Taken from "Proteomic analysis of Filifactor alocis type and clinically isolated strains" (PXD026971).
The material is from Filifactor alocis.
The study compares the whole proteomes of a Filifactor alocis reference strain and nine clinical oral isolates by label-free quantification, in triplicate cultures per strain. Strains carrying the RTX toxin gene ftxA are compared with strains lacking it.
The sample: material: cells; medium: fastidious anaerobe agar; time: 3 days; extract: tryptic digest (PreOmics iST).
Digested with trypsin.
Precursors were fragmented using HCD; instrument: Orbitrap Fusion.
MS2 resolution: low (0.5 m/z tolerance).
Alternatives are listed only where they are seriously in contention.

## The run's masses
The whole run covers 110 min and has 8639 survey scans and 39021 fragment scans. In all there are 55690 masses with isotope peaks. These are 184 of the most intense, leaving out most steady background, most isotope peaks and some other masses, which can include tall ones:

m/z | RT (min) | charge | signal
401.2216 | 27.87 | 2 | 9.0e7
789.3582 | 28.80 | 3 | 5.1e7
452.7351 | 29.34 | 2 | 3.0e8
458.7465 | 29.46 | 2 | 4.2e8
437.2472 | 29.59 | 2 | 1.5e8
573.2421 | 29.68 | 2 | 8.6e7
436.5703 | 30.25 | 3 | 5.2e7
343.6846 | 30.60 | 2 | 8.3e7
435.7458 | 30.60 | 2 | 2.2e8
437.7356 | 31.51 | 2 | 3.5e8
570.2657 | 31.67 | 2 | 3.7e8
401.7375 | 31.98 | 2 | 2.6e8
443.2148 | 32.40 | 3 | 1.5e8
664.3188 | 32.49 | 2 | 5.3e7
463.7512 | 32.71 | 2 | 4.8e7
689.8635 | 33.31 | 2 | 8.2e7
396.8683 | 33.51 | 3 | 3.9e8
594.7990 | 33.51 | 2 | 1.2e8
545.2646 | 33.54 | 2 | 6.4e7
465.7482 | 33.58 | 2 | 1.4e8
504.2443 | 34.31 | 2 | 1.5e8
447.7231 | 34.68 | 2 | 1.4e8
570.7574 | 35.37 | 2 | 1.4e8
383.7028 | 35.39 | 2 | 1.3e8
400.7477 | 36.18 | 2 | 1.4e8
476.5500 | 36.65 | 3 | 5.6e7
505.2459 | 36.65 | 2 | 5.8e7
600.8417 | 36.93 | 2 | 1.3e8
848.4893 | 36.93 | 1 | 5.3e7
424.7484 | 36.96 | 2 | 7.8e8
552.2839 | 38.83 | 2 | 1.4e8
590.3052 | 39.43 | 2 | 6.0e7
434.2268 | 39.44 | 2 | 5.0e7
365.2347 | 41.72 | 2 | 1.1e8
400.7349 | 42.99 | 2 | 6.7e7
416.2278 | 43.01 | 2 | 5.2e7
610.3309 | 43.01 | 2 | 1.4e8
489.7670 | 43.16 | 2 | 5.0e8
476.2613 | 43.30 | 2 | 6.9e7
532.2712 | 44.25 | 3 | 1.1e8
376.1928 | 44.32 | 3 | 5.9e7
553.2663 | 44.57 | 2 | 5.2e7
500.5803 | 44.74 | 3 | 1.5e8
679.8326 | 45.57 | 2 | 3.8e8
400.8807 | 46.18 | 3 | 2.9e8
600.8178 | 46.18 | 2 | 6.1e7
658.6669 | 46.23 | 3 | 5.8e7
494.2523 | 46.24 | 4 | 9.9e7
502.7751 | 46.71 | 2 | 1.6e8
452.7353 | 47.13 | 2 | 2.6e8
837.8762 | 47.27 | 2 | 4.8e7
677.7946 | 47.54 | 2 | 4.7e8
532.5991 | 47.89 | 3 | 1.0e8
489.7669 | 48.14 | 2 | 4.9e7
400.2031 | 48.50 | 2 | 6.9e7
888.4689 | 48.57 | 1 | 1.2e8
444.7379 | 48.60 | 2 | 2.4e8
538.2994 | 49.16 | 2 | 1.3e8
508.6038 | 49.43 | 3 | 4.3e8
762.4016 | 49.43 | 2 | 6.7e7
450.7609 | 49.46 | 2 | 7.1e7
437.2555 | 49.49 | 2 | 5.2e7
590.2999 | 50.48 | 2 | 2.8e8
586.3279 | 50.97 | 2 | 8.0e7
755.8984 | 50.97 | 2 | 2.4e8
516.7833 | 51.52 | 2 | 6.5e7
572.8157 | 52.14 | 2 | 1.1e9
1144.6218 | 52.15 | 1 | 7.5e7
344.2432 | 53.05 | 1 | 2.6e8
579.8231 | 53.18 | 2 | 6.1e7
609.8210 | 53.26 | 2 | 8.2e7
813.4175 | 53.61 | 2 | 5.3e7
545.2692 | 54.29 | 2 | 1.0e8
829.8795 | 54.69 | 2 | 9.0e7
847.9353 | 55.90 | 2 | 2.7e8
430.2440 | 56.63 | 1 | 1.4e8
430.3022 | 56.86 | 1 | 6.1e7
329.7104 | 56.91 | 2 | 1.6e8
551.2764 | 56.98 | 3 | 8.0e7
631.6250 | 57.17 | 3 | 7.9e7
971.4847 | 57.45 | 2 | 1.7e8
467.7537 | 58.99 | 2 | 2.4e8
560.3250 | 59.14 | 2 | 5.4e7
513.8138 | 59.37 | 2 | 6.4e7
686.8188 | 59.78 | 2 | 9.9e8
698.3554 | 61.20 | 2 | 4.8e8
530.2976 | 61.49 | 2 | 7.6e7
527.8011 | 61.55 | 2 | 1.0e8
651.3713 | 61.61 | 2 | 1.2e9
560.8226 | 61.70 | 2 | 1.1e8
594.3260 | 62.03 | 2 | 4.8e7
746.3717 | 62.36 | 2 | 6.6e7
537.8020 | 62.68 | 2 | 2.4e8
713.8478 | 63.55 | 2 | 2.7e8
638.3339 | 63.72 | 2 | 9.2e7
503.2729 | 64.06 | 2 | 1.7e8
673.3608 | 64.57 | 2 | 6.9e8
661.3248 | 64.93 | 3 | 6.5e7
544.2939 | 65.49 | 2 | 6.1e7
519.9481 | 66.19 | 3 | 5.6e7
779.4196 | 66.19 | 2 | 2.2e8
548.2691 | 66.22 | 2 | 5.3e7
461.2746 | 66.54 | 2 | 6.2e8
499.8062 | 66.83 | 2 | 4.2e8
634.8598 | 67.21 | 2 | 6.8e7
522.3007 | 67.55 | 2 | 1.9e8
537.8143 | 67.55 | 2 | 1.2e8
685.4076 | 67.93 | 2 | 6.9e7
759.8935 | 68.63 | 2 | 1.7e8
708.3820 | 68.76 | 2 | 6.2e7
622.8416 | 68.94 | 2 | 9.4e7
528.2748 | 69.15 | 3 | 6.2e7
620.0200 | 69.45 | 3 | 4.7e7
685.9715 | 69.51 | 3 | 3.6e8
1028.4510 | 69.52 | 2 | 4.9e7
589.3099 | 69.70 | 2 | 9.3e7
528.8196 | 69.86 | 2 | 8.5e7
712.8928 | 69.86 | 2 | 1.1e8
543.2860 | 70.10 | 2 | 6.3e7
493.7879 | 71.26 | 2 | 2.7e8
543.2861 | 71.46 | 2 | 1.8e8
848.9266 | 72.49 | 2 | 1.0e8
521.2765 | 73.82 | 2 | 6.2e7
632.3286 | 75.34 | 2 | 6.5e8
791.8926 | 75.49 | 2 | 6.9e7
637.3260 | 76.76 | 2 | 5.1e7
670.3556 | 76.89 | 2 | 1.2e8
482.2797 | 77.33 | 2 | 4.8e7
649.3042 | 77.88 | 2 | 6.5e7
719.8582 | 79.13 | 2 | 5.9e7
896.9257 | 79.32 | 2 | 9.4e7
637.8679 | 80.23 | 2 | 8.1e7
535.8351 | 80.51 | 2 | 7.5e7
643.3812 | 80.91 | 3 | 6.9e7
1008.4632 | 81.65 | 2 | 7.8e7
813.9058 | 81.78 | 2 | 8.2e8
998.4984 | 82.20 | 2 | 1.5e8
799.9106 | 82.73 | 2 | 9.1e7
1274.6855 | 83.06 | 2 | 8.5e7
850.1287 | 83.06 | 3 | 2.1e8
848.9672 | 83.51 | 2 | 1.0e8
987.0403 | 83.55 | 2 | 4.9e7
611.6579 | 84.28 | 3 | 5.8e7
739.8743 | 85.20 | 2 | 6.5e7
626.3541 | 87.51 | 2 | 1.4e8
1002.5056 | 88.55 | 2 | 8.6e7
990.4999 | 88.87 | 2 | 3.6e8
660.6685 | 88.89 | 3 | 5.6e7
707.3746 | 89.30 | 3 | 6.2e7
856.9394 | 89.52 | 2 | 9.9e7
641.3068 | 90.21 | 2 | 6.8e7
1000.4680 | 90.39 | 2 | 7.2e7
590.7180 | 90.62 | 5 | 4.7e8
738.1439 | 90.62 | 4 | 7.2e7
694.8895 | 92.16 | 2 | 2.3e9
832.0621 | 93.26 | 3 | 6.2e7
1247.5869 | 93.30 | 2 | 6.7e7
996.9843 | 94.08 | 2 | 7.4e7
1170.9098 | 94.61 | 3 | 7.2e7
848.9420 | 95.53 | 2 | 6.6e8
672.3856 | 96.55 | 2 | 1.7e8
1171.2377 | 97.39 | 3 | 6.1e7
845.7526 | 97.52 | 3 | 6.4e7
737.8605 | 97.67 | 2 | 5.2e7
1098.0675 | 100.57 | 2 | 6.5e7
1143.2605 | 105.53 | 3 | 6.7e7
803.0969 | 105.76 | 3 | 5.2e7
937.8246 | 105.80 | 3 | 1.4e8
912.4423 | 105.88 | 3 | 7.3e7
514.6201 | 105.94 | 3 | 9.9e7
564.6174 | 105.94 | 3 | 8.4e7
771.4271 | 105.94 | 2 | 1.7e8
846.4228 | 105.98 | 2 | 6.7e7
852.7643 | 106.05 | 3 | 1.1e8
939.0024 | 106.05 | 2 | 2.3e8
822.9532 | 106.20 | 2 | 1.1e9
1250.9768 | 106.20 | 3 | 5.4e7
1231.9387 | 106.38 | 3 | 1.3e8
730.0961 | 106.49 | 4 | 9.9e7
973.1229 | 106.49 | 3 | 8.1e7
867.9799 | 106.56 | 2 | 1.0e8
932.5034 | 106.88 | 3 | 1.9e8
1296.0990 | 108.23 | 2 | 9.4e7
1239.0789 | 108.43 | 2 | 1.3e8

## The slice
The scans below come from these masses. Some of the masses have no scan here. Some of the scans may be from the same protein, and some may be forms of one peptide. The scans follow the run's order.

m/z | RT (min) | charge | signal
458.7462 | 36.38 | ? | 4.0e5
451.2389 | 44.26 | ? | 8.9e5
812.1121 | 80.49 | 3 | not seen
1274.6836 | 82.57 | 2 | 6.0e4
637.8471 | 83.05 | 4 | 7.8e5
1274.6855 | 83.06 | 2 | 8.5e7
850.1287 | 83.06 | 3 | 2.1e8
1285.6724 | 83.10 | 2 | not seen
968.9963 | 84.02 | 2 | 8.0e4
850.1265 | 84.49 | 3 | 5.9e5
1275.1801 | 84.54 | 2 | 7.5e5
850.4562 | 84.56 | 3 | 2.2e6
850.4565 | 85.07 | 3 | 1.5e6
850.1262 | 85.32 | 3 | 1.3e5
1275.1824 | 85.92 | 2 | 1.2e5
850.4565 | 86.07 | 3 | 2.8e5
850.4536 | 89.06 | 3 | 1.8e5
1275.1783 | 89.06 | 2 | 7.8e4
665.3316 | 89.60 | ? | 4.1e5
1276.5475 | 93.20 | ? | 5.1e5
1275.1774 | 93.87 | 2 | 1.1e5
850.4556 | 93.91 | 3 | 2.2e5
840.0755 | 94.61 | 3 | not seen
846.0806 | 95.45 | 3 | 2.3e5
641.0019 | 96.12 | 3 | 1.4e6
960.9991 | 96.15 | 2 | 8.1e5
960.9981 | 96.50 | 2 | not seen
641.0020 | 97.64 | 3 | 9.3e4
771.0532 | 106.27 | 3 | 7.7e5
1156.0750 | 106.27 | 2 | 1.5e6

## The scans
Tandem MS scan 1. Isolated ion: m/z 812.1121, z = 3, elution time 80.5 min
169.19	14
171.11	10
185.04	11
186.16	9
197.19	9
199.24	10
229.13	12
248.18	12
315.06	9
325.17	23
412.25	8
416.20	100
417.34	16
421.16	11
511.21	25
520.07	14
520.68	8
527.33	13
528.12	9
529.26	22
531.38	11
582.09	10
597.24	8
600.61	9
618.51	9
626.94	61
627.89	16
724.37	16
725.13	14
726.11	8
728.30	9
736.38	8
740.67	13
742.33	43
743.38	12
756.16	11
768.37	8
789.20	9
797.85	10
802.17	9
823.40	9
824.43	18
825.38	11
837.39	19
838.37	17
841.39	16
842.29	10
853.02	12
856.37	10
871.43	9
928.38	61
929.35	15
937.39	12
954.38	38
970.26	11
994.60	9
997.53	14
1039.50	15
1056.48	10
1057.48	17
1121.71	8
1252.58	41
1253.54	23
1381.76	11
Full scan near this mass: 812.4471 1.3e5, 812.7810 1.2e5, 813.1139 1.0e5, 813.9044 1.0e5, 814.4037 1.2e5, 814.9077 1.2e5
Fragment ions:
248.18	y2
416.20	y4
529.26	y5
742.33	y8
871.43	y9
928.38	y10
1056.48	y11
1252.58	y13
626.94	y13++
1381.76	y14
740.67	y15++
797.85	y16++
728.30	b8
841.39	b9
954.38	b10
511.21	y5-H2O
724.37	y8-H2O
823.40	b9-H2O
412.25	b9-H2O++
937.39	b10-NH3
171.11	a2
417.34	y4 isotope
743.38	y8 isotope
842.29	b9 isotope
929.35	y10 isotope
1253.54	y13 isotope
Top candidate: VVDANTAGIIVEPVQGEGGVIPATK
Assignment confidence: 0.99
Source protein: Acetylornithine aminotransferase (argD, D6GTY0)

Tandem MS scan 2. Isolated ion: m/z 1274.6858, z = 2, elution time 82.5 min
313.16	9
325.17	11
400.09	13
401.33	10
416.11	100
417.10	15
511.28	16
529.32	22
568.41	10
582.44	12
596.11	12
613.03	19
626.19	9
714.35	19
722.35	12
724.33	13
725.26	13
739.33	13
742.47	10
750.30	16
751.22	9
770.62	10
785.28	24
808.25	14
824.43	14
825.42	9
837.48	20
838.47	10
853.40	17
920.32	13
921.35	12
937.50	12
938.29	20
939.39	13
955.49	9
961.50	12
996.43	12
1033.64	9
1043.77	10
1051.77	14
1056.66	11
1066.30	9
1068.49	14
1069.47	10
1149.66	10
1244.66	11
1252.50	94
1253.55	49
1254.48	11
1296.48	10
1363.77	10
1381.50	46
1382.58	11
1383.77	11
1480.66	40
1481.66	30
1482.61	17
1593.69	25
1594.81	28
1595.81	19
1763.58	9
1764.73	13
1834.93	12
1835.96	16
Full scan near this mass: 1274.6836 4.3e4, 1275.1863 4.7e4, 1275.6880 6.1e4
Against scan 1, the neutral mass is about 114.04 Da heavier. Recurring here: scan 1's y4, y5, y8, y11, y13 and y14. Moved by the same mass: scan 1's b9 to 955.49 (b10 here), b10 to 1068.49 (b11 here).
Fragment ions:
416.11	y4
529.32	y5
742.47	y8
1056.66	y11
1252.50	y13
1381.50	y14
1480.66	y15
1593.69	y16
1834.93	y19
313.16	b3
613.03	b6
714.35	b7
785.28	b8
955.49	b10
1068.49	b11
1296.48	b13
511.28	y5-H2O
724.33	y8-H2O
725.26	y8-NH3
853.40	y9-H2O
596.11	b6-NH3
824.43	b9-H2O
937.50	b10-H2O
938.29	b10-NH3
1149.66	b12-H2O
400.09	a4
417.10	y4 isotope
825.42	b9-H2O isotope
939.39	b10-NH3 isotope
1069.47	b11 isotope
1253.55	y13 isotope
1382.58	y14 isotope
1481.66	y15 isotope
1594.81	y16 isotope
Top candidate: NVVDANTAGIIVEPVQGEGGVIPATK
Assignment confidence: 0.90
Source protein: Acetylornithine aminotransferase (argD, D6GTY0)

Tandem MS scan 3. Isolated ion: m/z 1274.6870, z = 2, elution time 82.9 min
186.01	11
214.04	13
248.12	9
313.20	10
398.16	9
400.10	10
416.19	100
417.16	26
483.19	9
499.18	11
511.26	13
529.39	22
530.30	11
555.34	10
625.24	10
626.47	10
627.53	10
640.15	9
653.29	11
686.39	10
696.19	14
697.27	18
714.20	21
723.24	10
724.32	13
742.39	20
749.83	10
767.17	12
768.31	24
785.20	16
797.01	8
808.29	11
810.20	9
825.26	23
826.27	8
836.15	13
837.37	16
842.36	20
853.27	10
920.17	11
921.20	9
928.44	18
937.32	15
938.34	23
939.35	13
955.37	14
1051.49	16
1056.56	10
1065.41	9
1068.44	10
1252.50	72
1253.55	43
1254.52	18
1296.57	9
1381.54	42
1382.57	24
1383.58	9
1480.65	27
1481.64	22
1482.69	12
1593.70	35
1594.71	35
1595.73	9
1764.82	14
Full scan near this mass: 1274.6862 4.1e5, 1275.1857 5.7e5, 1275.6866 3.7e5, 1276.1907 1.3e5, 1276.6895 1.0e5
The same precursor as scan 2 and at about the same time. Shared peaks include that scan's y4, y5, y8, y11, y13, y14, y15 and y16.
Fragment ions:
248.12	y2
416.19	y4
529.39	y5
742.39	y8
928.44	y10
1056.56	y11
1252.50	y13
1381.54	y14
1480.65	y15
1593.70	y16
214.04	b2
313.20	b3
499.18	b5
714.20	b7
785.20	b8
842.36	b9
955.37	b10
1068.44	b11
1296.57	b13
398.16	y4-H2O
511.26	y5-H2O
724.32	y8-H2O
853.27	y9-H2O
696.19	b7-H2O
697.27	b7-NH3
767.17	b8-H2O
768.31	b8-NH3
825.26	b9-NH3
937.32	b10-H2O
938.34	b10-NH3
1051.49	b11-NH3
186.01	a2
400.10	a4
417.16	y4 isotope
826.27	b9-NH3 isotope
939.35	b10-NH3 isotope
1253.55	y13 isotope
1382.57	y14 isotope
1481.64	y15 isotope
1594.71	y16 isotope
Top candidate: NVVDANTAGIIVEPVQGEGGVIPATK
Assignment confidence: 0.99
Source protein: Acetylornithine aminotransferase (argD, D6GTY0)

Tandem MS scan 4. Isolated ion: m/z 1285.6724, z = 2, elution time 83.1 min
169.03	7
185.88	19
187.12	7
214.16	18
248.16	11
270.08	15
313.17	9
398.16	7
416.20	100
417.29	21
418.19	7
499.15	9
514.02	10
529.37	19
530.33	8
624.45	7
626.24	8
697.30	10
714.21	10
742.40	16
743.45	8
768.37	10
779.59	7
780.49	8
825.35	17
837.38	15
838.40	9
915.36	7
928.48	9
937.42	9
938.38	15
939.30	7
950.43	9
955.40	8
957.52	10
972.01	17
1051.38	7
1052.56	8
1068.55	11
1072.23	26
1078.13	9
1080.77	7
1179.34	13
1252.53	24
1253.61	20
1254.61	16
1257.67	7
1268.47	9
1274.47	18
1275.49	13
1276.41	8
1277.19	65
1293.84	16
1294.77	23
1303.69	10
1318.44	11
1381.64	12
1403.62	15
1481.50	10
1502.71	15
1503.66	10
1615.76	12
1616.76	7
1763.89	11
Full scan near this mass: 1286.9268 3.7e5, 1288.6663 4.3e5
Against scan 3, the neutral mass is about 21.97 Da heavier. Recurring here: that scan's b5, b7, b10, b11, y2, y4, y5 and y8. Moved by the same mass: scan 3's y10 to 950.43, y14 to 1403.62, y15 to 1502.71, y16 to 1615.76.
Fragment ions:
248.16	y2
416.20	y4
529.37	y5
742.40	y8
950.43	y10
1403.62	y14
1502.71	y15
1615.76	y16
1072.23	y22++
1179.34	y24++
214.16	b2
313.17	b3
499.15	b5
714.21	b7
955.40	b10
1068.55	b11
398.16	y4-H2O
1257.67	y13-NH3
697.30	b7-NH3
768.37	b8-NH3
825.35	b9-NH3
937.42	b10-H2O
938.38	b10-NH3
1051.38	b11-NH3
417.29	y4 isotope
530.33	y5 isotope
743.45	y8 isotope
939.30	b10-NH3 isotope
1503.66	y15 isotope
1616.76	y16 isotope
Top candidate: NVVDANTAGIIVEPVQGEGGVIPATK with a sodium ion in place of a proton (+21.982 Da); the site is not settled
Assignment confidence: 0.90
Source protein: Acetylornithine aminotransferase (argD, D6GTY0)

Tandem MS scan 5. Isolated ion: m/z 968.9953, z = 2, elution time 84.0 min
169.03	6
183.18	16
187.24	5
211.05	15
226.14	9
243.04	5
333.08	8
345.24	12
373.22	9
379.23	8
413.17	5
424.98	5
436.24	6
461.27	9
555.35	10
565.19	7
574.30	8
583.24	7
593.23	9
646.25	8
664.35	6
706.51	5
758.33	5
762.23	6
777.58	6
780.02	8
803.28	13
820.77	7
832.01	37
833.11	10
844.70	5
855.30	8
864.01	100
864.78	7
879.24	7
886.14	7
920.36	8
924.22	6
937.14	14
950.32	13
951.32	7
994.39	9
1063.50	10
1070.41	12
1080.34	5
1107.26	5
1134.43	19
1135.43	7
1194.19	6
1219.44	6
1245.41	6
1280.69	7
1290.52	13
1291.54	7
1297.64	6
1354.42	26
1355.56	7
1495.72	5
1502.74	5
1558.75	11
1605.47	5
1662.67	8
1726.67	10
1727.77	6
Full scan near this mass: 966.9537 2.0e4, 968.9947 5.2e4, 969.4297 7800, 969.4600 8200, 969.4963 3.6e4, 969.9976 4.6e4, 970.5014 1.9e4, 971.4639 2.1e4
Fragment ions:
333.08	y3
461.27	y4
574.30	y5
950.32	y8
1063.50	y9
1297.64	y11
1354.42	y12
1558.75	y14
1726.67	y16
864.01	y16++
920.36	y17++
211.05	b2
379.23	b4
436.24	b5
583.24	b6
565.19	b6-H2O
183.18	a2
555.35	a6
803.28	y7 or b8
1134.43	y10 or b11
951.32	y8 isotope
1355.56	y12 isotope
1727.77	y16 isotope
Top candidate: PLPAGFGYAIM[+15.9949]NDIQSVK
Assignment confidence: 0.99
Source protein: Acetylornithine aminotransferase (argD, D6GTY0)

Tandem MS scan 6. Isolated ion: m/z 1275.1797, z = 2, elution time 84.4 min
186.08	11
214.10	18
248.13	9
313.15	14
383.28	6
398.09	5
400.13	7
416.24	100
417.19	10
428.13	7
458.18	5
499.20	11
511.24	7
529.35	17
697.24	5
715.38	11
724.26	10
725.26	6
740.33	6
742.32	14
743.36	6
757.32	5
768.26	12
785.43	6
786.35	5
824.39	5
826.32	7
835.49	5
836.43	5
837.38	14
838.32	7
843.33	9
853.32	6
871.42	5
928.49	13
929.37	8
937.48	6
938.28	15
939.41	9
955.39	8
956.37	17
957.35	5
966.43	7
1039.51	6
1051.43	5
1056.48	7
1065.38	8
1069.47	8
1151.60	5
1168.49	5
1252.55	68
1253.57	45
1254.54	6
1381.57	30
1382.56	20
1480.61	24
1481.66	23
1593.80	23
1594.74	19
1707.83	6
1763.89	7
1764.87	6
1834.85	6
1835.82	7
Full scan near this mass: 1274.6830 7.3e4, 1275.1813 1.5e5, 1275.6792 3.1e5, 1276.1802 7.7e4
Compared with scan 3, the neutral mass is about 0.99 Da heavier. The peaks in common include scan 3's y5, y8, y10, y11, y13, y14, y15 and y16.
Fragment ions:
248.13	y2
416.24	y4
529.35	y5
742.32	y8
871.42	y9
928.49	y10
1056.48	y11
1252.55	y13
1381.57	y14
1480.61	y15
1593.80	y16
1763.89	y18
1834.85	y19
214.10	b2
313.15	b3
428.13	b4
499.20	b5
715.38	b7
843.33	b9
956.37	b10
1069.47	b11
1168.49	b12
398.09	y4-H2O
511.24	y5-H2O
724.26	y8-H2O
853.32	y9-H2O
1039.51	y11-NH3
697.24	b7-H2O
768.26	b8-H2O
826.32	b9-NH3
938.28	b10-H2O
1051.43	b11-H2O
1151.60	b12-NH3
186.08	a2
400.13	a4
417.19	y4 isotope
743.36	y8 isotope
929.37	y10 isotope
957.35	b10 isotope
1253.57	y13 isotope
1382.56	y14 isotope
1481.66	y15 isotope
1594.74	y16 isotope
1764.87	y18 isotope
1835.82	y19 isotope
Top candidate: NVVDAN[+0.9840]TAGIIVEPVQGEGGVIPATK
Assignment confidence: 0.95
Source protein: Acetylornithine aminotransferase (argD, D6GTY0)

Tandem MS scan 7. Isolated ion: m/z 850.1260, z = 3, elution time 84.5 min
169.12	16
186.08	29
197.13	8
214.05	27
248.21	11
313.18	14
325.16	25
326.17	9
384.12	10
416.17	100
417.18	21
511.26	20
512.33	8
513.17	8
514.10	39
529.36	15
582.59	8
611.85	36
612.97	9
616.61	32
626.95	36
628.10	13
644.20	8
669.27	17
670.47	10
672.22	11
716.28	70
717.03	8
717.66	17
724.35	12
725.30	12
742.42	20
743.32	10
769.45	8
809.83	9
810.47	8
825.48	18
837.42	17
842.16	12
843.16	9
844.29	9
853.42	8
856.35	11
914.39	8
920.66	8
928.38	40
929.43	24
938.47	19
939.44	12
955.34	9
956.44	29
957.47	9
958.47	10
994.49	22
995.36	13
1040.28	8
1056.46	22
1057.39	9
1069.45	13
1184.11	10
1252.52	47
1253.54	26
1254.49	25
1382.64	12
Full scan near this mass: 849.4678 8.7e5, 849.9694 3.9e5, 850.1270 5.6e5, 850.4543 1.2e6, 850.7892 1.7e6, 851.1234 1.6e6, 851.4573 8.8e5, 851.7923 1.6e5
Same neutral mass as scan 2, in a different charge state, but 2 min later. Shared peaks include that scan's b3, b10, y4, y5, y8, y11 and y13.
Fragment ions:
248.21	y2
416.17	y4
529.36	y5
742.42	y8
928.38	y10
1056.46	y11
1252.52	y13
626.95	y13++
214.05	b2
313.18	b3
955.34	b10
511.26	y5-H2O
724.35	y8-H2O
725.30	y8-NH3
853.42	y9-H2O
938.47	b10-NH3
186.08	a2
417.18	y4 isotope
512.33	y5-H2O isotope
743.32	y8 isotope
929.43	y10 isotope
939.44	b10-NH3 isotope
1057.39	y11 isotope
1253.54	y13 isotope
Top candidate: NVVDANTAGIIVEPVQGEGGVIPATK
Assignment confidence: 0.99
Source protein: Acetylornithine aminotransferase (argD, D6GTY0)

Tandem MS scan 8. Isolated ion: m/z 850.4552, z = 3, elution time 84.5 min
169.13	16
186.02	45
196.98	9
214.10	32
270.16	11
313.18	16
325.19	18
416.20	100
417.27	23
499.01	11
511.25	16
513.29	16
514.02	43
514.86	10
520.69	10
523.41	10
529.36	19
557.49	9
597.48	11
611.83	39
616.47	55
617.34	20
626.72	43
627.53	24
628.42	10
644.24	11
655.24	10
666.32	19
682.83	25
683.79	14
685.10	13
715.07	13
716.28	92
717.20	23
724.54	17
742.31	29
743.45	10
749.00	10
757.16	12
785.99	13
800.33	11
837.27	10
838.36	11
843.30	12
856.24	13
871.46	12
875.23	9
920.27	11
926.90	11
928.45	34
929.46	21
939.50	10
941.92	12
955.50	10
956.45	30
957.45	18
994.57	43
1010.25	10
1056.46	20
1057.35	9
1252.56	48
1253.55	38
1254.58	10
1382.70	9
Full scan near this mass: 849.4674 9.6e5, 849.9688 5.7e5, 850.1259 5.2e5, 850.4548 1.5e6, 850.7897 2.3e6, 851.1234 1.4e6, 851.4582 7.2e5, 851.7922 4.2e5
The same neutral mass as scan 6, at another charge and at about the same time. The peaks in common include that scan's b10, y4, y5, y8, y9, y10, y11 and y13.
Fragment ions:
416.20	y4
529.36	y5
742.31	y8
871.46	y9
928.45	y10
1056.46	y11
1252.56	y13
626.72	y13++
214.10	b2
313.18	b3
843.30	b9
956.45	b10
511.25	y5-H2O
186.02	a2
417.27	y4 isotope
743.45	y8 isotope
929.46	y10 isotope
957.45	b10 isotope
1057.35	y11 isotope
1253.55	y13 isotope
Top candidate: NVVDAN[+0.9840]TAGIIVEPVQGEGGVIPATK
Assignment confidence: 0.95
Source protein: Acetylornithine aminotransferase (argD, D6GTY0)

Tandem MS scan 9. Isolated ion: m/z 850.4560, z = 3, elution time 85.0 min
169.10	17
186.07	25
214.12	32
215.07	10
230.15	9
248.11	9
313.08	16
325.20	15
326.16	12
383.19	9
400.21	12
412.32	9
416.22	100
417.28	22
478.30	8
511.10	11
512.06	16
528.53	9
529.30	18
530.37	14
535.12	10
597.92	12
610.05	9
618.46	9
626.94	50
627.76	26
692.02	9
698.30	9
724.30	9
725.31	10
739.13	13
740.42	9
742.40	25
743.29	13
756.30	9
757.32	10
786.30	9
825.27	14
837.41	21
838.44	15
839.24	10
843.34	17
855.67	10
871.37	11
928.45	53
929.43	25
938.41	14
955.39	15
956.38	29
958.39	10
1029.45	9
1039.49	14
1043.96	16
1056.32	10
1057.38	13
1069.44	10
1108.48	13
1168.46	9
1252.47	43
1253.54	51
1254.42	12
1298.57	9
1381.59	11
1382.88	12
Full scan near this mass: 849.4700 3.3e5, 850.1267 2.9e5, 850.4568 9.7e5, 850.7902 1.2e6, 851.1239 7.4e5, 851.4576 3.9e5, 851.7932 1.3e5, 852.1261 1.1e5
The same neutral mass as scan 6, in a different charge state. Shared peaks include scan 6's y2, y4, y5, y8, y9, y10, y13 and y14.
Fragment ions:
248.11	y2
416.22	y4
529.30	y5
742.40	y8
871.37	y9
928.45	y10
1252.47	y13
626.94	y13++
1381.59	y14
214.12	b2
313.08	b3
786.30	b8
843.34	b9
956.38	b10
1069.44	b11
230.15	y2-H2O
1039.49	y11-NH3
825.27	b9-H2O
938.41	b10-H2O
186.07	a2
400.21	a4
698.30	b7-NH3 or b14++
1168.46	y24++ or b12
417.28	y4 isotope
743.29	y8 isotope
929.43	y10 isotope
Top candidate: NVVDAN[+0.9840]TAGIIVEPVQGEGGVIPATK
Assignment confidence: 0.85
Not ruled out: N[+0.9840]VVDANTAGIIVEPVQGEGGVIPATK 0.05
Source protein: Acetylornithine aminotransferase (argD, D6GTY0)

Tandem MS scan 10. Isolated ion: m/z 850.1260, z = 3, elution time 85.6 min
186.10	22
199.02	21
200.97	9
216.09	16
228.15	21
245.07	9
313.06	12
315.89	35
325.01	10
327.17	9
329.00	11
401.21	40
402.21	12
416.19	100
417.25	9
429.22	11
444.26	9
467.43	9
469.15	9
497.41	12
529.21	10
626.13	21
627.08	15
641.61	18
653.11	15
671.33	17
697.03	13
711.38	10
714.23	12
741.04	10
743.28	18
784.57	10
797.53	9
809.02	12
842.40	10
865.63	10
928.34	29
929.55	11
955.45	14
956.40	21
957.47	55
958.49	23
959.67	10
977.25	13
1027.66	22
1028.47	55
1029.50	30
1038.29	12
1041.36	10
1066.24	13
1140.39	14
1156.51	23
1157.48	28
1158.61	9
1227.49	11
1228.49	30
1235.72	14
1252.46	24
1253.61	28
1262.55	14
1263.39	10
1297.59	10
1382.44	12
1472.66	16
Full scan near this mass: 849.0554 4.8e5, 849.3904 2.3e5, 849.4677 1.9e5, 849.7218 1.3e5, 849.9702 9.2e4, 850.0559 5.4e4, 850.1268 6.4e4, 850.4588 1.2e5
Same precursor as scan 7. The peaks in common include that scan's b3, b10, y4, y5, y10 and y13.
Fragment ions:
416.19	y4
529.21	y5
928.34	y10
1252.46	y13
741.04	y15++
797.53	y16++
313.06	b3
714.23	b7
842.40	b9
955.45	b10
186.10	a2
417.25	y4 isotope
Top candidate: NVVDANTAGIIVEPVQGEGGVIPATK
Assignment confidence: 0.90
Source protein: Acetylornithine aminotransferase (argD, D6GTY0)

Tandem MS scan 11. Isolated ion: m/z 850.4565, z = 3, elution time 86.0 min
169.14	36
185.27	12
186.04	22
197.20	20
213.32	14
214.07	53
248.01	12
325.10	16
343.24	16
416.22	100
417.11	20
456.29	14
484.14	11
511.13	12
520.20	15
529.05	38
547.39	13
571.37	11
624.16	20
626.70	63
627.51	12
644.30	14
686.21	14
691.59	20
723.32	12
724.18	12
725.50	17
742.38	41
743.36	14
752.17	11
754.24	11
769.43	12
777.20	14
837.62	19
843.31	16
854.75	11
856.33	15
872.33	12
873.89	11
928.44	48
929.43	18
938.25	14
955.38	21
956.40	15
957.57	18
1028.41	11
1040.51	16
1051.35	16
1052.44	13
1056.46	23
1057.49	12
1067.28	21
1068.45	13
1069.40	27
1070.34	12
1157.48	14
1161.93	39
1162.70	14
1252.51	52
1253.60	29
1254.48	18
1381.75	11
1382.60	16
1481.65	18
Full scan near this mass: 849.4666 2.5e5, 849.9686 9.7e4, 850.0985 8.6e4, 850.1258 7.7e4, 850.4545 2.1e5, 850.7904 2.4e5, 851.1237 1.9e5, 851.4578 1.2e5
The same precursor as scan 9. Shared peaks include scan 9's b11, y2, y4, y8, y10, y13, y13++ and y14.
Fragment ions:
248.01	y2
416.22	y4
343.24	y7++
742.38	y8
928.44	y10
1056.46	y11
1252.51	y13
626.70	y13++
1381.75	y14
691.59	y14++
214.07	b2
843.31	b9
1069.40	b11
186.04	a2
529.05	y11++ or y5
417.11	y4 isotope
743.36	y8 isotope
929.43	y10 isotope
1057.49	y11 isotope
1070.34	b11 isotope
1253.60	y13 isotope
Top candidate: NVVDAN[+0.9840]TAGIIVEPVQGEGGVIPATK
Assignment confidence: 0.90
Source protein: Acetylornithine aminotransferase (argD, D6GTY0)

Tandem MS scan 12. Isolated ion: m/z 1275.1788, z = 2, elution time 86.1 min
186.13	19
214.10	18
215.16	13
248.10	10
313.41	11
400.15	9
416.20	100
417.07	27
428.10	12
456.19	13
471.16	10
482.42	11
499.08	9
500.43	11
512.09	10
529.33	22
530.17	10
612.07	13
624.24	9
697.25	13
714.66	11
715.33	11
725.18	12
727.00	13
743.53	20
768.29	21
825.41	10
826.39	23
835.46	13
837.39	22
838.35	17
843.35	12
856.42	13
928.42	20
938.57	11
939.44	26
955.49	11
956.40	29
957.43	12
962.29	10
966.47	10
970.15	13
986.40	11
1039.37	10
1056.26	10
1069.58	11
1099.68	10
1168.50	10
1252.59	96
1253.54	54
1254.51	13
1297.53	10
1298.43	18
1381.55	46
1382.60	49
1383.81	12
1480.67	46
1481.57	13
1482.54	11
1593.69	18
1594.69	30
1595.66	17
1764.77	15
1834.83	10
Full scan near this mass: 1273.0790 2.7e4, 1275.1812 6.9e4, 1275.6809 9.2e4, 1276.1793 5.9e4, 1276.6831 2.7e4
The same neutral mass as scan 8, at another charge, but 2 min later. Shared peaks include that scan's b2, b9, b10, y4, y5, y10, y11 and y13.
Fragment ions:
248.10	y2
416.20	y4
529.33	y5
928.42	y10
1056.26	y11
1252.59	y13
1381.55	y14
1480.67	y15
1593.69	y16
1834.83	y19
214.10	b2
428.10	b4
499.08	b5
715.33	b7
843.35	b9
956.40	b10
1069.58	b11
1168.50	b12
1297.53	b13
1039.37	y11-NH3
697.25	b7-H2O
768.29	b8-H2O
825.41	b9-H2O
826.39	b9-NH3
938.57	b10-H2O
939.44	b10-NH3
186.13	a2
400.15	a4
471.16	a5
417.07	y4 isotope
530.17	y5 isotope
957.43	b10 isotope
1253.54	y13 isotope
1382.60	y14 isotope
1481.57	y15 isotope
Top candidate: NVVDAN[+0.9840]TAGIIVEPVQGEGGVIPATK
Assignment confidence: 0.85
Source protein: Acetylornithine aminotransferase (argD, D6GTY0)

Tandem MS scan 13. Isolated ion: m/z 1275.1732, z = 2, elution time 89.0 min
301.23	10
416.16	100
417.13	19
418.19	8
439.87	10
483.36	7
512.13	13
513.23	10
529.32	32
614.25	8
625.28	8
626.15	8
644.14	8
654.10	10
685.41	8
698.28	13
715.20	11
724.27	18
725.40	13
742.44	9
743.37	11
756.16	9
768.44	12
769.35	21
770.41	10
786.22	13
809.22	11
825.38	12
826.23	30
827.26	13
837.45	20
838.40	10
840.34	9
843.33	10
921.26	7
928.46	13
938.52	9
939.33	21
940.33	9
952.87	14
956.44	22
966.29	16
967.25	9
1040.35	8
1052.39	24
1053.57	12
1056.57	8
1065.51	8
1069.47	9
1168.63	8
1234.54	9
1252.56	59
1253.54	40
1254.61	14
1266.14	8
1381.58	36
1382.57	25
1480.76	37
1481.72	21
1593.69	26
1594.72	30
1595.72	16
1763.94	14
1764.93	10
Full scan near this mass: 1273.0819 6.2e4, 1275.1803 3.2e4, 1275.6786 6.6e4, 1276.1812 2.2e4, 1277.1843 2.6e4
Fragment ions:
416.16	y4
529.32	y5
685.41	y7
742.44	y8
928.46	y10
1056.57	y11
1252.56	y13
1381.58	y14
1480.76	y15
1763.94	y18
614.25	b6
715.20	b7
786.22	b8
843.33	b9
956.44	b10
1069.47	b11
1168.63	b12
724.27	y8-H2O
698.28	b7-NH3
769.35	b8-NH3
825.38	b9-H2O
826.23	b9-NH3
938.52	b10-H2O
939.33	b10-NH3
1052.39	b11-NH3
1593.69	y16 or a16
1266.14	precursor-H2O++
417.13	y4 isotope
770.41	b8-NH3 isotope
827.26	b9-NH3 isotope
940.33	b10-NH3 isotope
1053.57	b11-NH3 isotope
1253.54	y13 isotope
1382.57	y14 isotope
1481.72	y15 isotope
1764.93	y18 isotope
Top candidate: N[+0.9840]VVDANTAGIIVEPVQGEGGVIPATK
Assignment confidence: 0.45
Not ruled out: NVVDAN[+0.9840]TAGIIVEPVQGEGGVIPATK 0.40
Source protein: Acetylornithine aminotransferase (argD, D6GTY0)

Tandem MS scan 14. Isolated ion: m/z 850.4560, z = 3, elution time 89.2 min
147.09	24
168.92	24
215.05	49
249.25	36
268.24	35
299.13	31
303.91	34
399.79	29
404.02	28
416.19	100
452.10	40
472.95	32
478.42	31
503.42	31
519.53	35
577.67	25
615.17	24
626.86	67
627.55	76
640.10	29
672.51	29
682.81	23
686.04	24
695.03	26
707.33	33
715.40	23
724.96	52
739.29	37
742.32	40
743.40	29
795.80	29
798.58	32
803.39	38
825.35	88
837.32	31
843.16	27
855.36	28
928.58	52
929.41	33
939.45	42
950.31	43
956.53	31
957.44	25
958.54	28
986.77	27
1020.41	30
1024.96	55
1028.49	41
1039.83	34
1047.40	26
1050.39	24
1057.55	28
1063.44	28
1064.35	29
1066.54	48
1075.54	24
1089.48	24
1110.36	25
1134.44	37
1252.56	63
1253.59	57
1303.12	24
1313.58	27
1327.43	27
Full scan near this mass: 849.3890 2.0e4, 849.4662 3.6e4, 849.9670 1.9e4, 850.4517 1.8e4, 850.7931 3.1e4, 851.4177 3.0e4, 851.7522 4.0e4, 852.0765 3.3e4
Same precursor as scan 9, but 4 min later. A modification may sit on another residue here, which would move the fragments between the two sites. The peaks in common include scan 9's b9, b10, y4, y8, y10, y13 and y13++.
Fragment ions:
147.09	y1
416.19	y4
742.32	y8
928.58	y10
1252.56	y13
626.86	y13++
215.05	b2
715.40	b7
843.16	b9
956.53	b10
825.35	b9-H2O
682.81	y14-NH3++ or y14-H2O++
929.41	y10 isotope
1253.59	y13 isotope
Top candidate: N[+0.9840]VVDANTAGIIVEPVQGEGGVIPATK
Assignment confidence: 0.80
Not ruled out: NVVDAN[+0.9840]TAGIIVEPVQGEGGVIPATK 0.05
Source protein: Acetylornithine aminotransferase (argD, D6GTY0)

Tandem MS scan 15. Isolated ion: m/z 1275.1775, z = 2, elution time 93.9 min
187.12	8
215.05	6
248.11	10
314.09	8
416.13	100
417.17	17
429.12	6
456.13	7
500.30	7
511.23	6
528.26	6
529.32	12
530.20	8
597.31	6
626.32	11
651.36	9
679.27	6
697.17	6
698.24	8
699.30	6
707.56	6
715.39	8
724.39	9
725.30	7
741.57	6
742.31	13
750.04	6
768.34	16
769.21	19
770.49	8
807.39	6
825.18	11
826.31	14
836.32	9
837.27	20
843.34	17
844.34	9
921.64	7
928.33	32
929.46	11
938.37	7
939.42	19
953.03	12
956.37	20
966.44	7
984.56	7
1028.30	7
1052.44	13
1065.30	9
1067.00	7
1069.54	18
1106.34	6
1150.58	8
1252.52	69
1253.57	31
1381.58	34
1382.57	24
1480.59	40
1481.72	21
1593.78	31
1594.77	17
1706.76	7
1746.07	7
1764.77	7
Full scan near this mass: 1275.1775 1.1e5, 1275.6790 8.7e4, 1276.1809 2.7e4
Same precursor as scan 12, but 8 min later. A modification may sit on another residue here, which would move the fragments between the two sites. Recurring here: scan 12's y2, y4, y5, y10, y13, y14, y15 and y16.
Fragment ions:
248.11	y2
416.13	y4
529.32	y5
742.31	y8
928.33	y10
1252.52	y13
1381.58	y14
1480.59	y15
1593.78	y16
1706.76	y17
215.05	b2
314.09	b3
429.12	b4
500.30	b5
715.39	b7
843.34	b9
956.37	b10
1069.54	b11
511.23	y5-H2O
724.39	y8-H2O
597.31	b6-NH3
697.17	b7-H2O
698.24	b7-NH3
768.34	b8-H2O
769.21	b8-NH3
825.18	b9-H2O
826.31	b9-NH3
938.37	b10-H2O
939.42	b10-NH3
1052.44	b11-NH3
1150.58	b12-H2O
187.12	a2
417.17	y4 isotope
844.34	b9 isotope
929.46	y10 isotope
1253.57	y13 isotope
1382.57	y14 isotope
1481.72	y15 isotope
1594.77	y16 isotope
Top candidate: N[+0.9840]VVDANTAGIIVEPVQGEGGVIPATK
Assignment confidence: 0.95
Source protein: Acetylornithine aminotransferase (argD, D6GTY0)

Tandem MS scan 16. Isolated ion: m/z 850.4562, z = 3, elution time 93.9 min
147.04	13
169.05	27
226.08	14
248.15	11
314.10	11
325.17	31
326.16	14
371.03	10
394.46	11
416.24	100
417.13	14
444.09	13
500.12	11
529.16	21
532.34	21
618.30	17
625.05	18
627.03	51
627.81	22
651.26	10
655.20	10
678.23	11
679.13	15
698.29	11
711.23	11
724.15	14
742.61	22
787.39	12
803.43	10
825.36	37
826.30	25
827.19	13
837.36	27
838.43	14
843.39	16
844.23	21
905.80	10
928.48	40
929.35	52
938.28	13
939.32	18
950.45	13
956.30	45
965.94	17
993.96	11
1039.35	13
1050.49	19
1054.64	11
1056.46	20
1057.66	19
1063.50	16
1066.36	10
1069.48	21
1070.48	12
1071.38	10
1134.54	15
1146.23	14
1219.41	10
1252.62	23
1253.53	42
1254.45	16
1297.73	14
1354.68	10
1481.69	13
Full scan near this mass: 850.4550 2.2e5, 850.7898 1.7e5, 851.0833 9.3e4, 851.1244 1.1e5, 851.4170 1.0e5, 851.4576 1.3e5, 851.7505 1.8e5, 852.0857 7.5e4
Same precursor as scan 9, but 9 min later. A modification may sit on another residue here, which would move the fragments between the two sites. The peaks in common include scan 9's b11, y2, y4, y5, y8, y10, y13 and y13++.
Fragment ions:
147.04	y1
248.15	y2
416.24	y4
529.16	y5
742.61	y8
928.48	y10
1056.46	y11
1252.62	y13
627.03	y13++
314.10	b3
500.12	b5
843.39	b9
956.30	b10
1069.48	b11
1297.73	b13
825.36	b9-H2O
939.32	b10-NH3
698.29	b7-NH3 or b14++
417.13	y4 isotope
1070.48	b11 isotope
Top candidate: N[+0.9840]VVDANTAGIIVEPVQGEGGVIPATK
Assignment confidence: 0.95
Source protein: Acetylornithine aminotransferase (argD, D6GTY0)

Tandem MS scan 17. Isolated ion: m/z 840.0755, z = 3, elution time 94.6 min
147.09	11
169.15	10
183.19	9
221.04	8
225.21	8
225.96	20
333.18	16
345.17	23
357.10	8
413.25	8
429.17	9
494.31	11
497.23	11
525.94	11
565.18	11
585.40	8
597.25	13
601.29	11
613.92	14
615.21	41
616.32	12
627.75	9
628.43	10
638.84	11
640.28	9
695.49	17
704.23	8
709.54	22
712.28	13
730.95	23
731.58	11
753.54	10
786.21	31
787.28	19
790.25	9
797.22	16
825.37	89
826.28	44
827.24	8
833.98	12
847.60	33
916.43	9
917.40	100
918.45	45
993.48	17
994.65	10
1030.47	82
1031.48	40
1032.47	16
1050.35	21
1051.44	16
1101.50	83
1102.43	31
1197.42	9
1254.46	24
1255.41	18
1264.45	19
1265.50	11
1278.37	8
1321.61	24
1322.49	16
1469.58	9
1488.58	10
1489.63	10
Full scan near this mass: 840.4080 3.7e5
Fragment ions:
147.09	y1
333.18	y3
345.17	y6++
786.21	y7
917.40	y8
1030.47	y9
1101.50	y10
1264.45	y11
1321.61	y12
847.60	y16++
225.21	b2
615.21	b6
712.28	b7
357.10	b7++
825.37	b8
413.25	b8++
993.48	b10
497.23	b10++
1050.35	b11
525.94	b11++
1197.42	b12
1254.46	b13
627.75	b13++
709.54	b14++
1488.58	b15
597.25	b6-H2O
833.98	precursor-H2O+++
616.32	b6 isotope
787.28	y7 isotope
826.28	b8 isotope
918.45	y8 isotope
994.65	b10 isotope
1031.48	y9 isotope
1051.44	b11 isotope
1102.43	y10 isotope
1255.41	b13 isotope
1265.50	y11 isotope
1322.49	y12 isotope
1489.63	b15 isotope
Top candidate: SHAGFDPLPAGFGYAIMN[-17.0265]DIQSVK
Assignment confidence: 0.60
Not ruled out: SHAGFDPLPAGFGYAIMNDIQ[-17.0265]SVK 0.10
Source protein: Acetylornithine aminotransferase (argD, D6GTY0), if the peptide is right

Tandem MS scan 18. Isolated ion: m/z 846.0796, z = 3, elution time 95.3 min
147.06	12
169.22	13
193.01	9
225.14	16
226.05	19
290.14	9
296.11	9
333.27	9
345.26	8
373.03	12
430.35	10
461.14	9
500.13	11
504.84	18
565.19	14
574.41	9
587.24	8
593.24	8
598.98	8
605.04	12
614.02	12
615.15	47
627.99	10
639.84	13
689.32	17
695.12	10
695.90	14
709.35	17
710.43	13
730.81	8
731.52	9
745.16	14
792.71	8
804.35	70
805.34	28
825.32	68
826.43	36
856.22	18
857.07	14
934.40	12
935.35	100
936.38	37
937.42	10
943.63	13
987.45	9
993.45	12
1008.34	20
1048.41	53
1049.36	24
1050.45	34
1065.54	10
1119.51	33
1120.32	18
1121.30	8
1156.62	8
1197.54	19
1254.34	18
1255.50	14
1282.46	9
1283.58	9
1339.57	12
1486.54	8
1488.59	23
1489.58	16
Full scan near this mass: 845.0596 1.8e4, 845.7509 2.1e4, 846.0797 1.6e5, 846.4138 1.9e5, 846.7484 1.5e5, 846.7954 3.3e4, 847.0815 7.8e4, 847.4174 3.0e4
Compared with scan 5, this peptide measures about 599.24 Da heavier. Recurring here: that scan's y3, y4 and y5.
Fragment ions:
147.06	y1
333.27	y3
461.14	y4
574.41	y5
689.32	y6
345.26	y6++
804.35	y7
935.35	y8
1048.41	y9
1119.51	y10
1282.46	y11
1339.57	y12
1486.54	y13
856.22	y16++
1156.62	y22++
225.14	b2
296.11	b3
500.13	b5
615.15	b6
825.32	b8
993.45	b10
1050.45	b11
1197.54	b12
598.98	b12++
627.99	b13++
709.35	b14++
1488.59	b15
745.16	b15++
587.24	a6
805.34	y7 isotope
826.43	b8 isotope
936.38	y8 isotope
1049.36	y9 isotope
1120.32	y10 isotope
1283.58	y11 isotope
1489.58	b15 isotope
Top candidate: SHAGFDPLPAGFGYAIMN[+0.9840]DIQSVK
Assignment confidence: 0.99
Source protein: Acetylornithine aminotransferase (argD, D6GTY0)

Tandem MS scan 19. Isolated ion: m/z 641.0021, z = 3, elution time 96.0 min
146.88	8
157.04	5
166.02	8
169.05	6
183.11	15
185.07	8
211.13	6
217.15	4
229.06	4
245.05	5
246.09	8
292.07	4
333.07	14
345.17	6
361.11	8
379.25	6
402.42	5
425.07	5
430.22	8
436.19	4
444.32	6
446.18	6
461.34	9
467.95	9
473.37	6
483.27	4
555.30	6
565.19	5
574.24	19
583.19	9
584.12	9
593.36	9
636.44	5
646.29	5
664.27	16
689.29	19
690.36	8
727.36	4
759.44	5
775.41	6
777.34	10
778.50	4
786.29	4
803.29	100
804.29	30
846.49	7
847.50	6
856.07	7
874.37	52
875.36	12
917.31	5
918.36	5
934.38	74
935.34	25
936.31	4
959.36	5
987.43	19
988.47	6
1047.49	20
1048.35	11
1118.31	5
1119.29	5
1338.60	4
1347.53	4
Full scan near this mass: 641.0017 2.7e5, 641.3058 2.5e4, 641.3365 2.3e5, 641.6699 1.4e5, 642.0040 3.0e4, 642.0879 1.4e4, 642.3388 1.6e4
Against scan 5, the neutral mass is about 15.99 Da lighter. Shared peaks include scan 5's b2, b4, b5, b6, y3, y4 and y5. Shifted by that mass, divided by the ion's charge: scan 5's y8 to 934.38, y9 to 1047.49, y12 to 1338.60, y16++ to 856.07.
Fragment ions:
146.88	y1
246.09	y2
333.07	y3
461.34	y4
574.24	y5
689.29	y6
345.17	y6++
934.38	y8
467.95	y8++
1047.49	y9
1338.60	y12
856.07	y16++
211.13	b2
379.25	b4
436.19	b5
583.19	b6
874.37	b9
987.43	b10
1347.53	b13
229.06	y2-NH3
917.31	y8-NH3
361.11	b4-H2O
565.19	b6-H2O
183.11	a2
803.29	y7 or b8
690.36	y6 isotope
875.36	b9 isotope
935.34	y8 isotope
988.47	b10 isotope
1048.35	y9 isotope
Top candidate: PLPAGFGYAIMNDIQSVK
Assignment confidence: 0.99
Source protein: Acetylornithine aminotransferase (argD, D6GTY0)

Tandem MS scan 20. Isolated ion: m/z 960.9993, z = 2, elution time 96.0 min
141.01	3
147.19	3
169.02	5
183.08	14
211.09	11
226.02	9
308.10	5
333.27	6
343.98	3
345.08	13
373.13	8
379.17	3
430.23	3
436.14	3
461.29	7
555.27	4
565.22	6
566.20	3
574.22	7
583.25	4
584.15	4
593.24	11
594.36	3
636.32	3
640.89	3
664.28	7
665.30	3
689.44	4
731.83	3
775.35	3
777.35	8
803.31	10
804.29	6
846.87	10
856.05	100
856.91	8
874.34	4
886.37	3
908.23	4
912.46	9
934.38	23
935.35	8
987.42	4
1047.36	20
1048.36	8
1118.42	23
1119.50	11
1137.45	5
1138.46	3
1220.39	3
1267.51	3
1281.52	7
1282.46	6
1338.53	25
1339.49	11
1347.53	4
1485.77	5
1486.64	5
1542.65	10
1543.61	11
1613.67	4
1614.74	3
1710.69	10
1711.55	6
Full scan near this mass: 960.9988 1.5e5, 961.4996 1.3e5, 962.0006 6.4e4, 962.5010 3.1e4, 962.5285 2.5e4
The same neutral mass as scan 19, in a different charge state and at about the same time. Recurring here: scan 19's y3, y4, y5, y6, y8, y9, y12 and y16++.
Fragment ions:
147.19	y1
333.27	y3
461.29	y4
574.22	y5
689.44	y6
934.38	y8
1047.36	y9
1281.52	y11
1338.53	y12
1485.77	y13
1542.65	y14
1613.67	y15
1710.69	y16
856.05	y16++
912.46	y17++
211.09	b2
308.10	b3
379.17	b4
436.14	b5
583.25	b6
874.34	b9
987.42	b10
1347.53	b13
846.87	y16-H2O++
565.22	b6-H2O
183.08	a2
555.27	a6
775.35	a8
803.31	b8 or y7
1118.42	b11 or y10
935.35	y8 isotope
1048.36	y9 isotope
1282.46	y11 isotope
1339.49	y12 isotope
1486.64	y13 isotope
1543.61	y14 isotope
1614.74	y15 isotope
1711.55	y16 isotope
Top candidate: PLPAGFGYAIMNDIQSVK
Assignment confidence: 0.99
Source protein: Acetylornithine aminotransferase (argD, D6GTY0)

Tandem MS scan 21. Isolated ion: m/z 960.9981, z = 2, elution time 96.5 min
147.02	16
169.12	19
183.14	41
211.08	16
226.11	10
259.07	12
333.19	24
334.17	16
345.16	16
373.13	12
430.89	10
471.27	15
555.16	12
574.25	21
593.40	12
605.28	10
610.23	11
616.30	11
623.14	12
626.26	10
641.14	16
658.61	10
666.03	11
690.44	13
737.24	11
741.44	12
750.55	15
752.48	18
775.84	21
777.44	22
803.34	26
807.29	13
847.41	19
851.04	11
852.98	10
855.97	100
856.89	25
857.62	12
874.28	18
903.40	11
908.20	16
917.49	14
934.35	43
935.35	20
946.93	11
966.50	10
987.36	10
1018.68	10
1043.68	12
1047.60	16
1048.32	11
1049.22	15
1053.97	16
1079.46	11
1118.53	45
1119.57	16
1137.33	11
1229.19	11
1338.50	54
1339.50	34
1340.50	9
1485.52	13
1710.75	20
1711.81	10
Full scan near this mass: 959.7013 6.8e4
Same precursor as scan 20 and at about the same time. Recurring here: scan 20's y3, y5, y8, y9, y12, y13, y16 and y16++.
Fragment ions:
147.02	y1
333.19	y3
574.25	y5
934.35	y8
1047.60	y9
1118.53	y10
1338.50	y12
1485.52	y13
807.29	y15++
1710.75	y16
855.97	y16++
211.08	b2
874.28	b9
987.36	b10
183.14	a2
555.16	a6
803.34	b8 or y7
935.35	y8 isotope
1119.57	y10 isotope
1339.50	y12 isotope
1711.81	y16 isotope
Top candidate: PLPAGFGYAIMNDIQSVK
Assignment confidence: 0.99
Source protein: Acetylornithine aminotransferase (argD, D6GTY0)

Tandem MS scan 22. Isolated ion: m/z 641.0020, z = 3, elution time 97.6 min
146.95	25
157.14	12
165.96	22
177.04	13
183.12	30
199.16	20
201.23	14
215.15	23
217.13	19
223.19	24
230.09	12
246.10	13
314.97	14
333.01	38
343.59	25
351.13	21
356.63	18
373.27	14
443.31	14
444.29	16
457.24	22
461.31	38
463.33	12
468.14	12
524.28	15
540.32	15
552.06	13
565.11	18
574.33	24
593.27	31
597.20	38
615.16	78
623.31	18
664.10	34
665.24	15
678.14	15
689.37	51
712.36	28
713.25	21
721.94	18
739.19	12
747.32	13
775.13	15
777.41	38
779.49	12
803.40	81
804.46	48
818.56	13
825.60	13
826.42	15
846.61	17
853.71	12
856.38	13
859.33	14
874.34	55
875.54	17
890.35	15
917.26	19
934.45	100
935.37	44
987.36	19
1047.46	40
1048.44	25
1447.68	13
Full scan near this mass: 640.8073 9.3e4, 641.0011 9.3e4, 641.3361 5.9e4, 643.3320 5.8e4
The same neutral mass as scan 20, at another charge, but 2 min later. Recurring here: scan 20's b10, y1, y3, y4, y5, y6, y8 and y9.
Fragment ions:
146.95	y1
246.10	y2
333.01	y3
461.31	y4
574.33	y5
689.37	y6
934.45	y8
1047.46	y9
524.28	y9++
874.34	b9
987.36	b10
443.31	y4-H2O
721.94	b14-H2O++
183.12	a2
803.40	y7 or b8
856.38	b9-H2O or y16++
935.37	y8 isotope
1048.44	y9 isotope
Top candidate: PLPAGFGYAIMNDIQSVK
Assignment confidence: 0.99
Source protein: Acetylornithine aminotransferase (argD, D6GTY0)

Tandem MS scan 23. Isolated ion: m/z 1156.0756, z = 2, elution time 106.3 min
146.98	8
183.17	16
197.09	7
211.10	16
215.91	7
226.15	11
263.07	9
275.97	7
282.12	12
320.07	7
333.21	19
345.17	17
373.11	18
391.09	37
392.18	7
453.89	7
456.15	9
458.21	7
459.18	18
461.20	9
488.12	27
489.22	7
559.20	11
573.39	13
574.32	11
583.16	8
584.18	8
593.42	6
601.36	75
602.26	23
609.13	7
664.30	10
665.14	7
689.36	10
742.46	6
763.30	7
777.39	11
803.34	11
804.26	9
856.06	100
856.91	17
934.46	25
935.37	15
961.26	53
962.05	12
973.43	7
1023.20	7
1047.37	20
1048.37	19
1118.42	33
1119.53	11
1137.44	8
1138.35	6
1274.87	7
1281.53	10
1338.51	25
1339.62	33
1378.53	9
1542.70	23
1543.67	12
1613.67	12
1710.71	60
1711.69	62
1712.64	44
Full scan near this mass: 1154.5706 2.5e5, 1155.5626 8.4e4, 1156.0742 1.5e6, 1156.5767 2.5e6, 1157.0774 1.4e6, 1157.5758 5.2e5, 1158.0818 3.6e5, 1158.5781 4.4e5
Compared with scan 19, this peptide measures about 390.15 Da heavier. The peaks in common include that scan's y1, y3, y4, y6, y8, y9, y12 and y16++. Moved by the same mass: that scan's b2 to 601.36 (b6 here), b6 to 973.43 (b10 here).
Fragment ions:
146.98	y1
333.21	y3
461.20	y4
689.36	y6
803.34	y7
934.46	y8
1047.37	y9
1118.42	y10
1281.53	y11
1338.51	y12
1542.70	y14
1613.67	y15
1710.71	y16
856.06	y16++
961.26	y18++
275.97	b3
391.09	b4
488.12	b5
601.36	b6
973.43	b10
373.11	b4-H2O
583.16	b6-H2O
573.39	a6
392.18	b4 isotope
489.22	b5 isotope
602.26	b6 isotope
935.37	y8 isotope
1119.53	y10 isotope
1543.67	y14 isotope
1711.69	y16 isotope
Top candidate: AGFDPLPAGFGYAIMNDIQSVK
Assignment confidence: 0.99
Source protein: Acetylornithine aminotransferase (argD, D6GTY0)

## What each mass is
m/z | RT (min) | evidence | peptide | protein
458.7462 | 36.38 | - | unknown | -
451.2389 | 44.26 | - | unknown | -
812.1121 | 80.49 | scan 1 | VVDANTAGIIVEPVQGEGGVIPATK | argD
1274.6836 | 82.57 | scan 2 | NVVDANTAGIIVEPVQGEGGVIPATK | argD
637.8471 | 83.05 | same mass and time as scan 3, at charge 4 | NVVDANTAGIIVEPVQGEGGVIPATK | argD
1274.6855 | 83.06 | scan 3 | NVVDANTAGIIVEPVQGEGGVIPATK | argD
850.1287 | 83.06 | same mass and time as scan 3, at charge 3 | NVVDANTAGIIVEPVQGEGGVIPATK | argD
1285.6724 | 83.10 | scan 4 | NVVDANTAGIIVEPVQGEGGVIPATK, carrying a sodium ion in place of a proton (+21.982 Da) at an undetermined site | argD
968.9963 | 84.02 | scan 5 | PLPAGFGYAIM[+15.9949]NDIQSVK | argD
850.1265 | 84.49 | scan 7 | NVVDANTAGIIVEPVQGEGGVIPATK | argD
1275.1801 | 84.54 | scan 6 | NVVDAN[+0.9840]TAGIIVEPVQGEGGVIPATK | argD
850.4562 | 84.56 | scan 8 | NVVDAN[+0.9840]TAGIIVEPVQGEGGVIPATK | argD
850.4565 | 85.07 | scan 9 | NVVDAN[+0.9840]TAGIIVEPVQGEGGVIPATK (site uncertain) | argD
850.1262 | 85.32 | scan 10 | NVVDANTAGIIVEPVQGEGGVIPATK | argD
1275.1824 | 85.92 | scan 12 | NVVDAN[+0.9840]TAGIIVEPVQGEGGVIPATK | argD
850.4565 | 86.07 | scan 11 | NVVDAN[+0.9840]TAGIIVEPVQGEGGVIPATK | argD
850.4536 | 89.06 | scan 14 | N[+0.9840]VVDANTAGIIVEPVQGEGGVIPATK (site uncertain) | argD
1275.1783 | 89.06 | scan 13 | N[+0.9840]VVDANTAGIIVEPVQGEGGVIPATK (site uncertain) | argD
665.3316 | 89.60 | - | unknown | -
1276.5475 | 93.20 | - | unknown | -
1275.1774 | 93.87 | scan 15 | N[+0.9840]VVDANTAGIIVEPVQGEGGVIPATK | argD
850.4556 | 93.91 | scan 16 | N[+0.9840]VVDANTAGIIVEPVQGEGGVIPATK | argD
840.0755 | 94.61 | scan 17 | SHAGFDPLPAGFGYAIMN[-17.0265]DIQSVK (uncertain) | argD, if the peptide is right
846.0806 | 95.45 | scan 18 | SHAGFDPLPAGFGYAIMN[+0.9840]DIQSVK | argD
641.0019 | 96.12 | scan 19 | PLPAGFGYAIMNDIQSVK | argD
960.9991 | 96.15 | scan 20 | PLPAGFGYAIMNDIQSVK | argD
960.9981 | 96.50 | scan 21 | PLPAGFGYAIMNDIQSVK | argD
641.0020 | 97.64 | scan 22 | PLPAGFGYAIMNDIQSVK | argD
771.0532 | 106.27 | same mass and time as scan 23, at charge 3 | AGFDPLPAGFGYAIMNDIQSVK | argD
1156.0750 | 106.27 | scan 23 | AGFDPLPAGFGYAIMNDIQSVK | argD

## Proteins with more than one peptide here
- Scans 1, 2, 3, 4, 5, 6, 7, 8, 9, 10, 11, 12, 13, 14, 15, 16, 18, 19, 20, 21, 22 and 23: 5 peptides of Acetylornithine aminotransferase (argD, D6GTY0). These scans cover residues 159-208 of its 404 residues. Scan 17 may belong here too.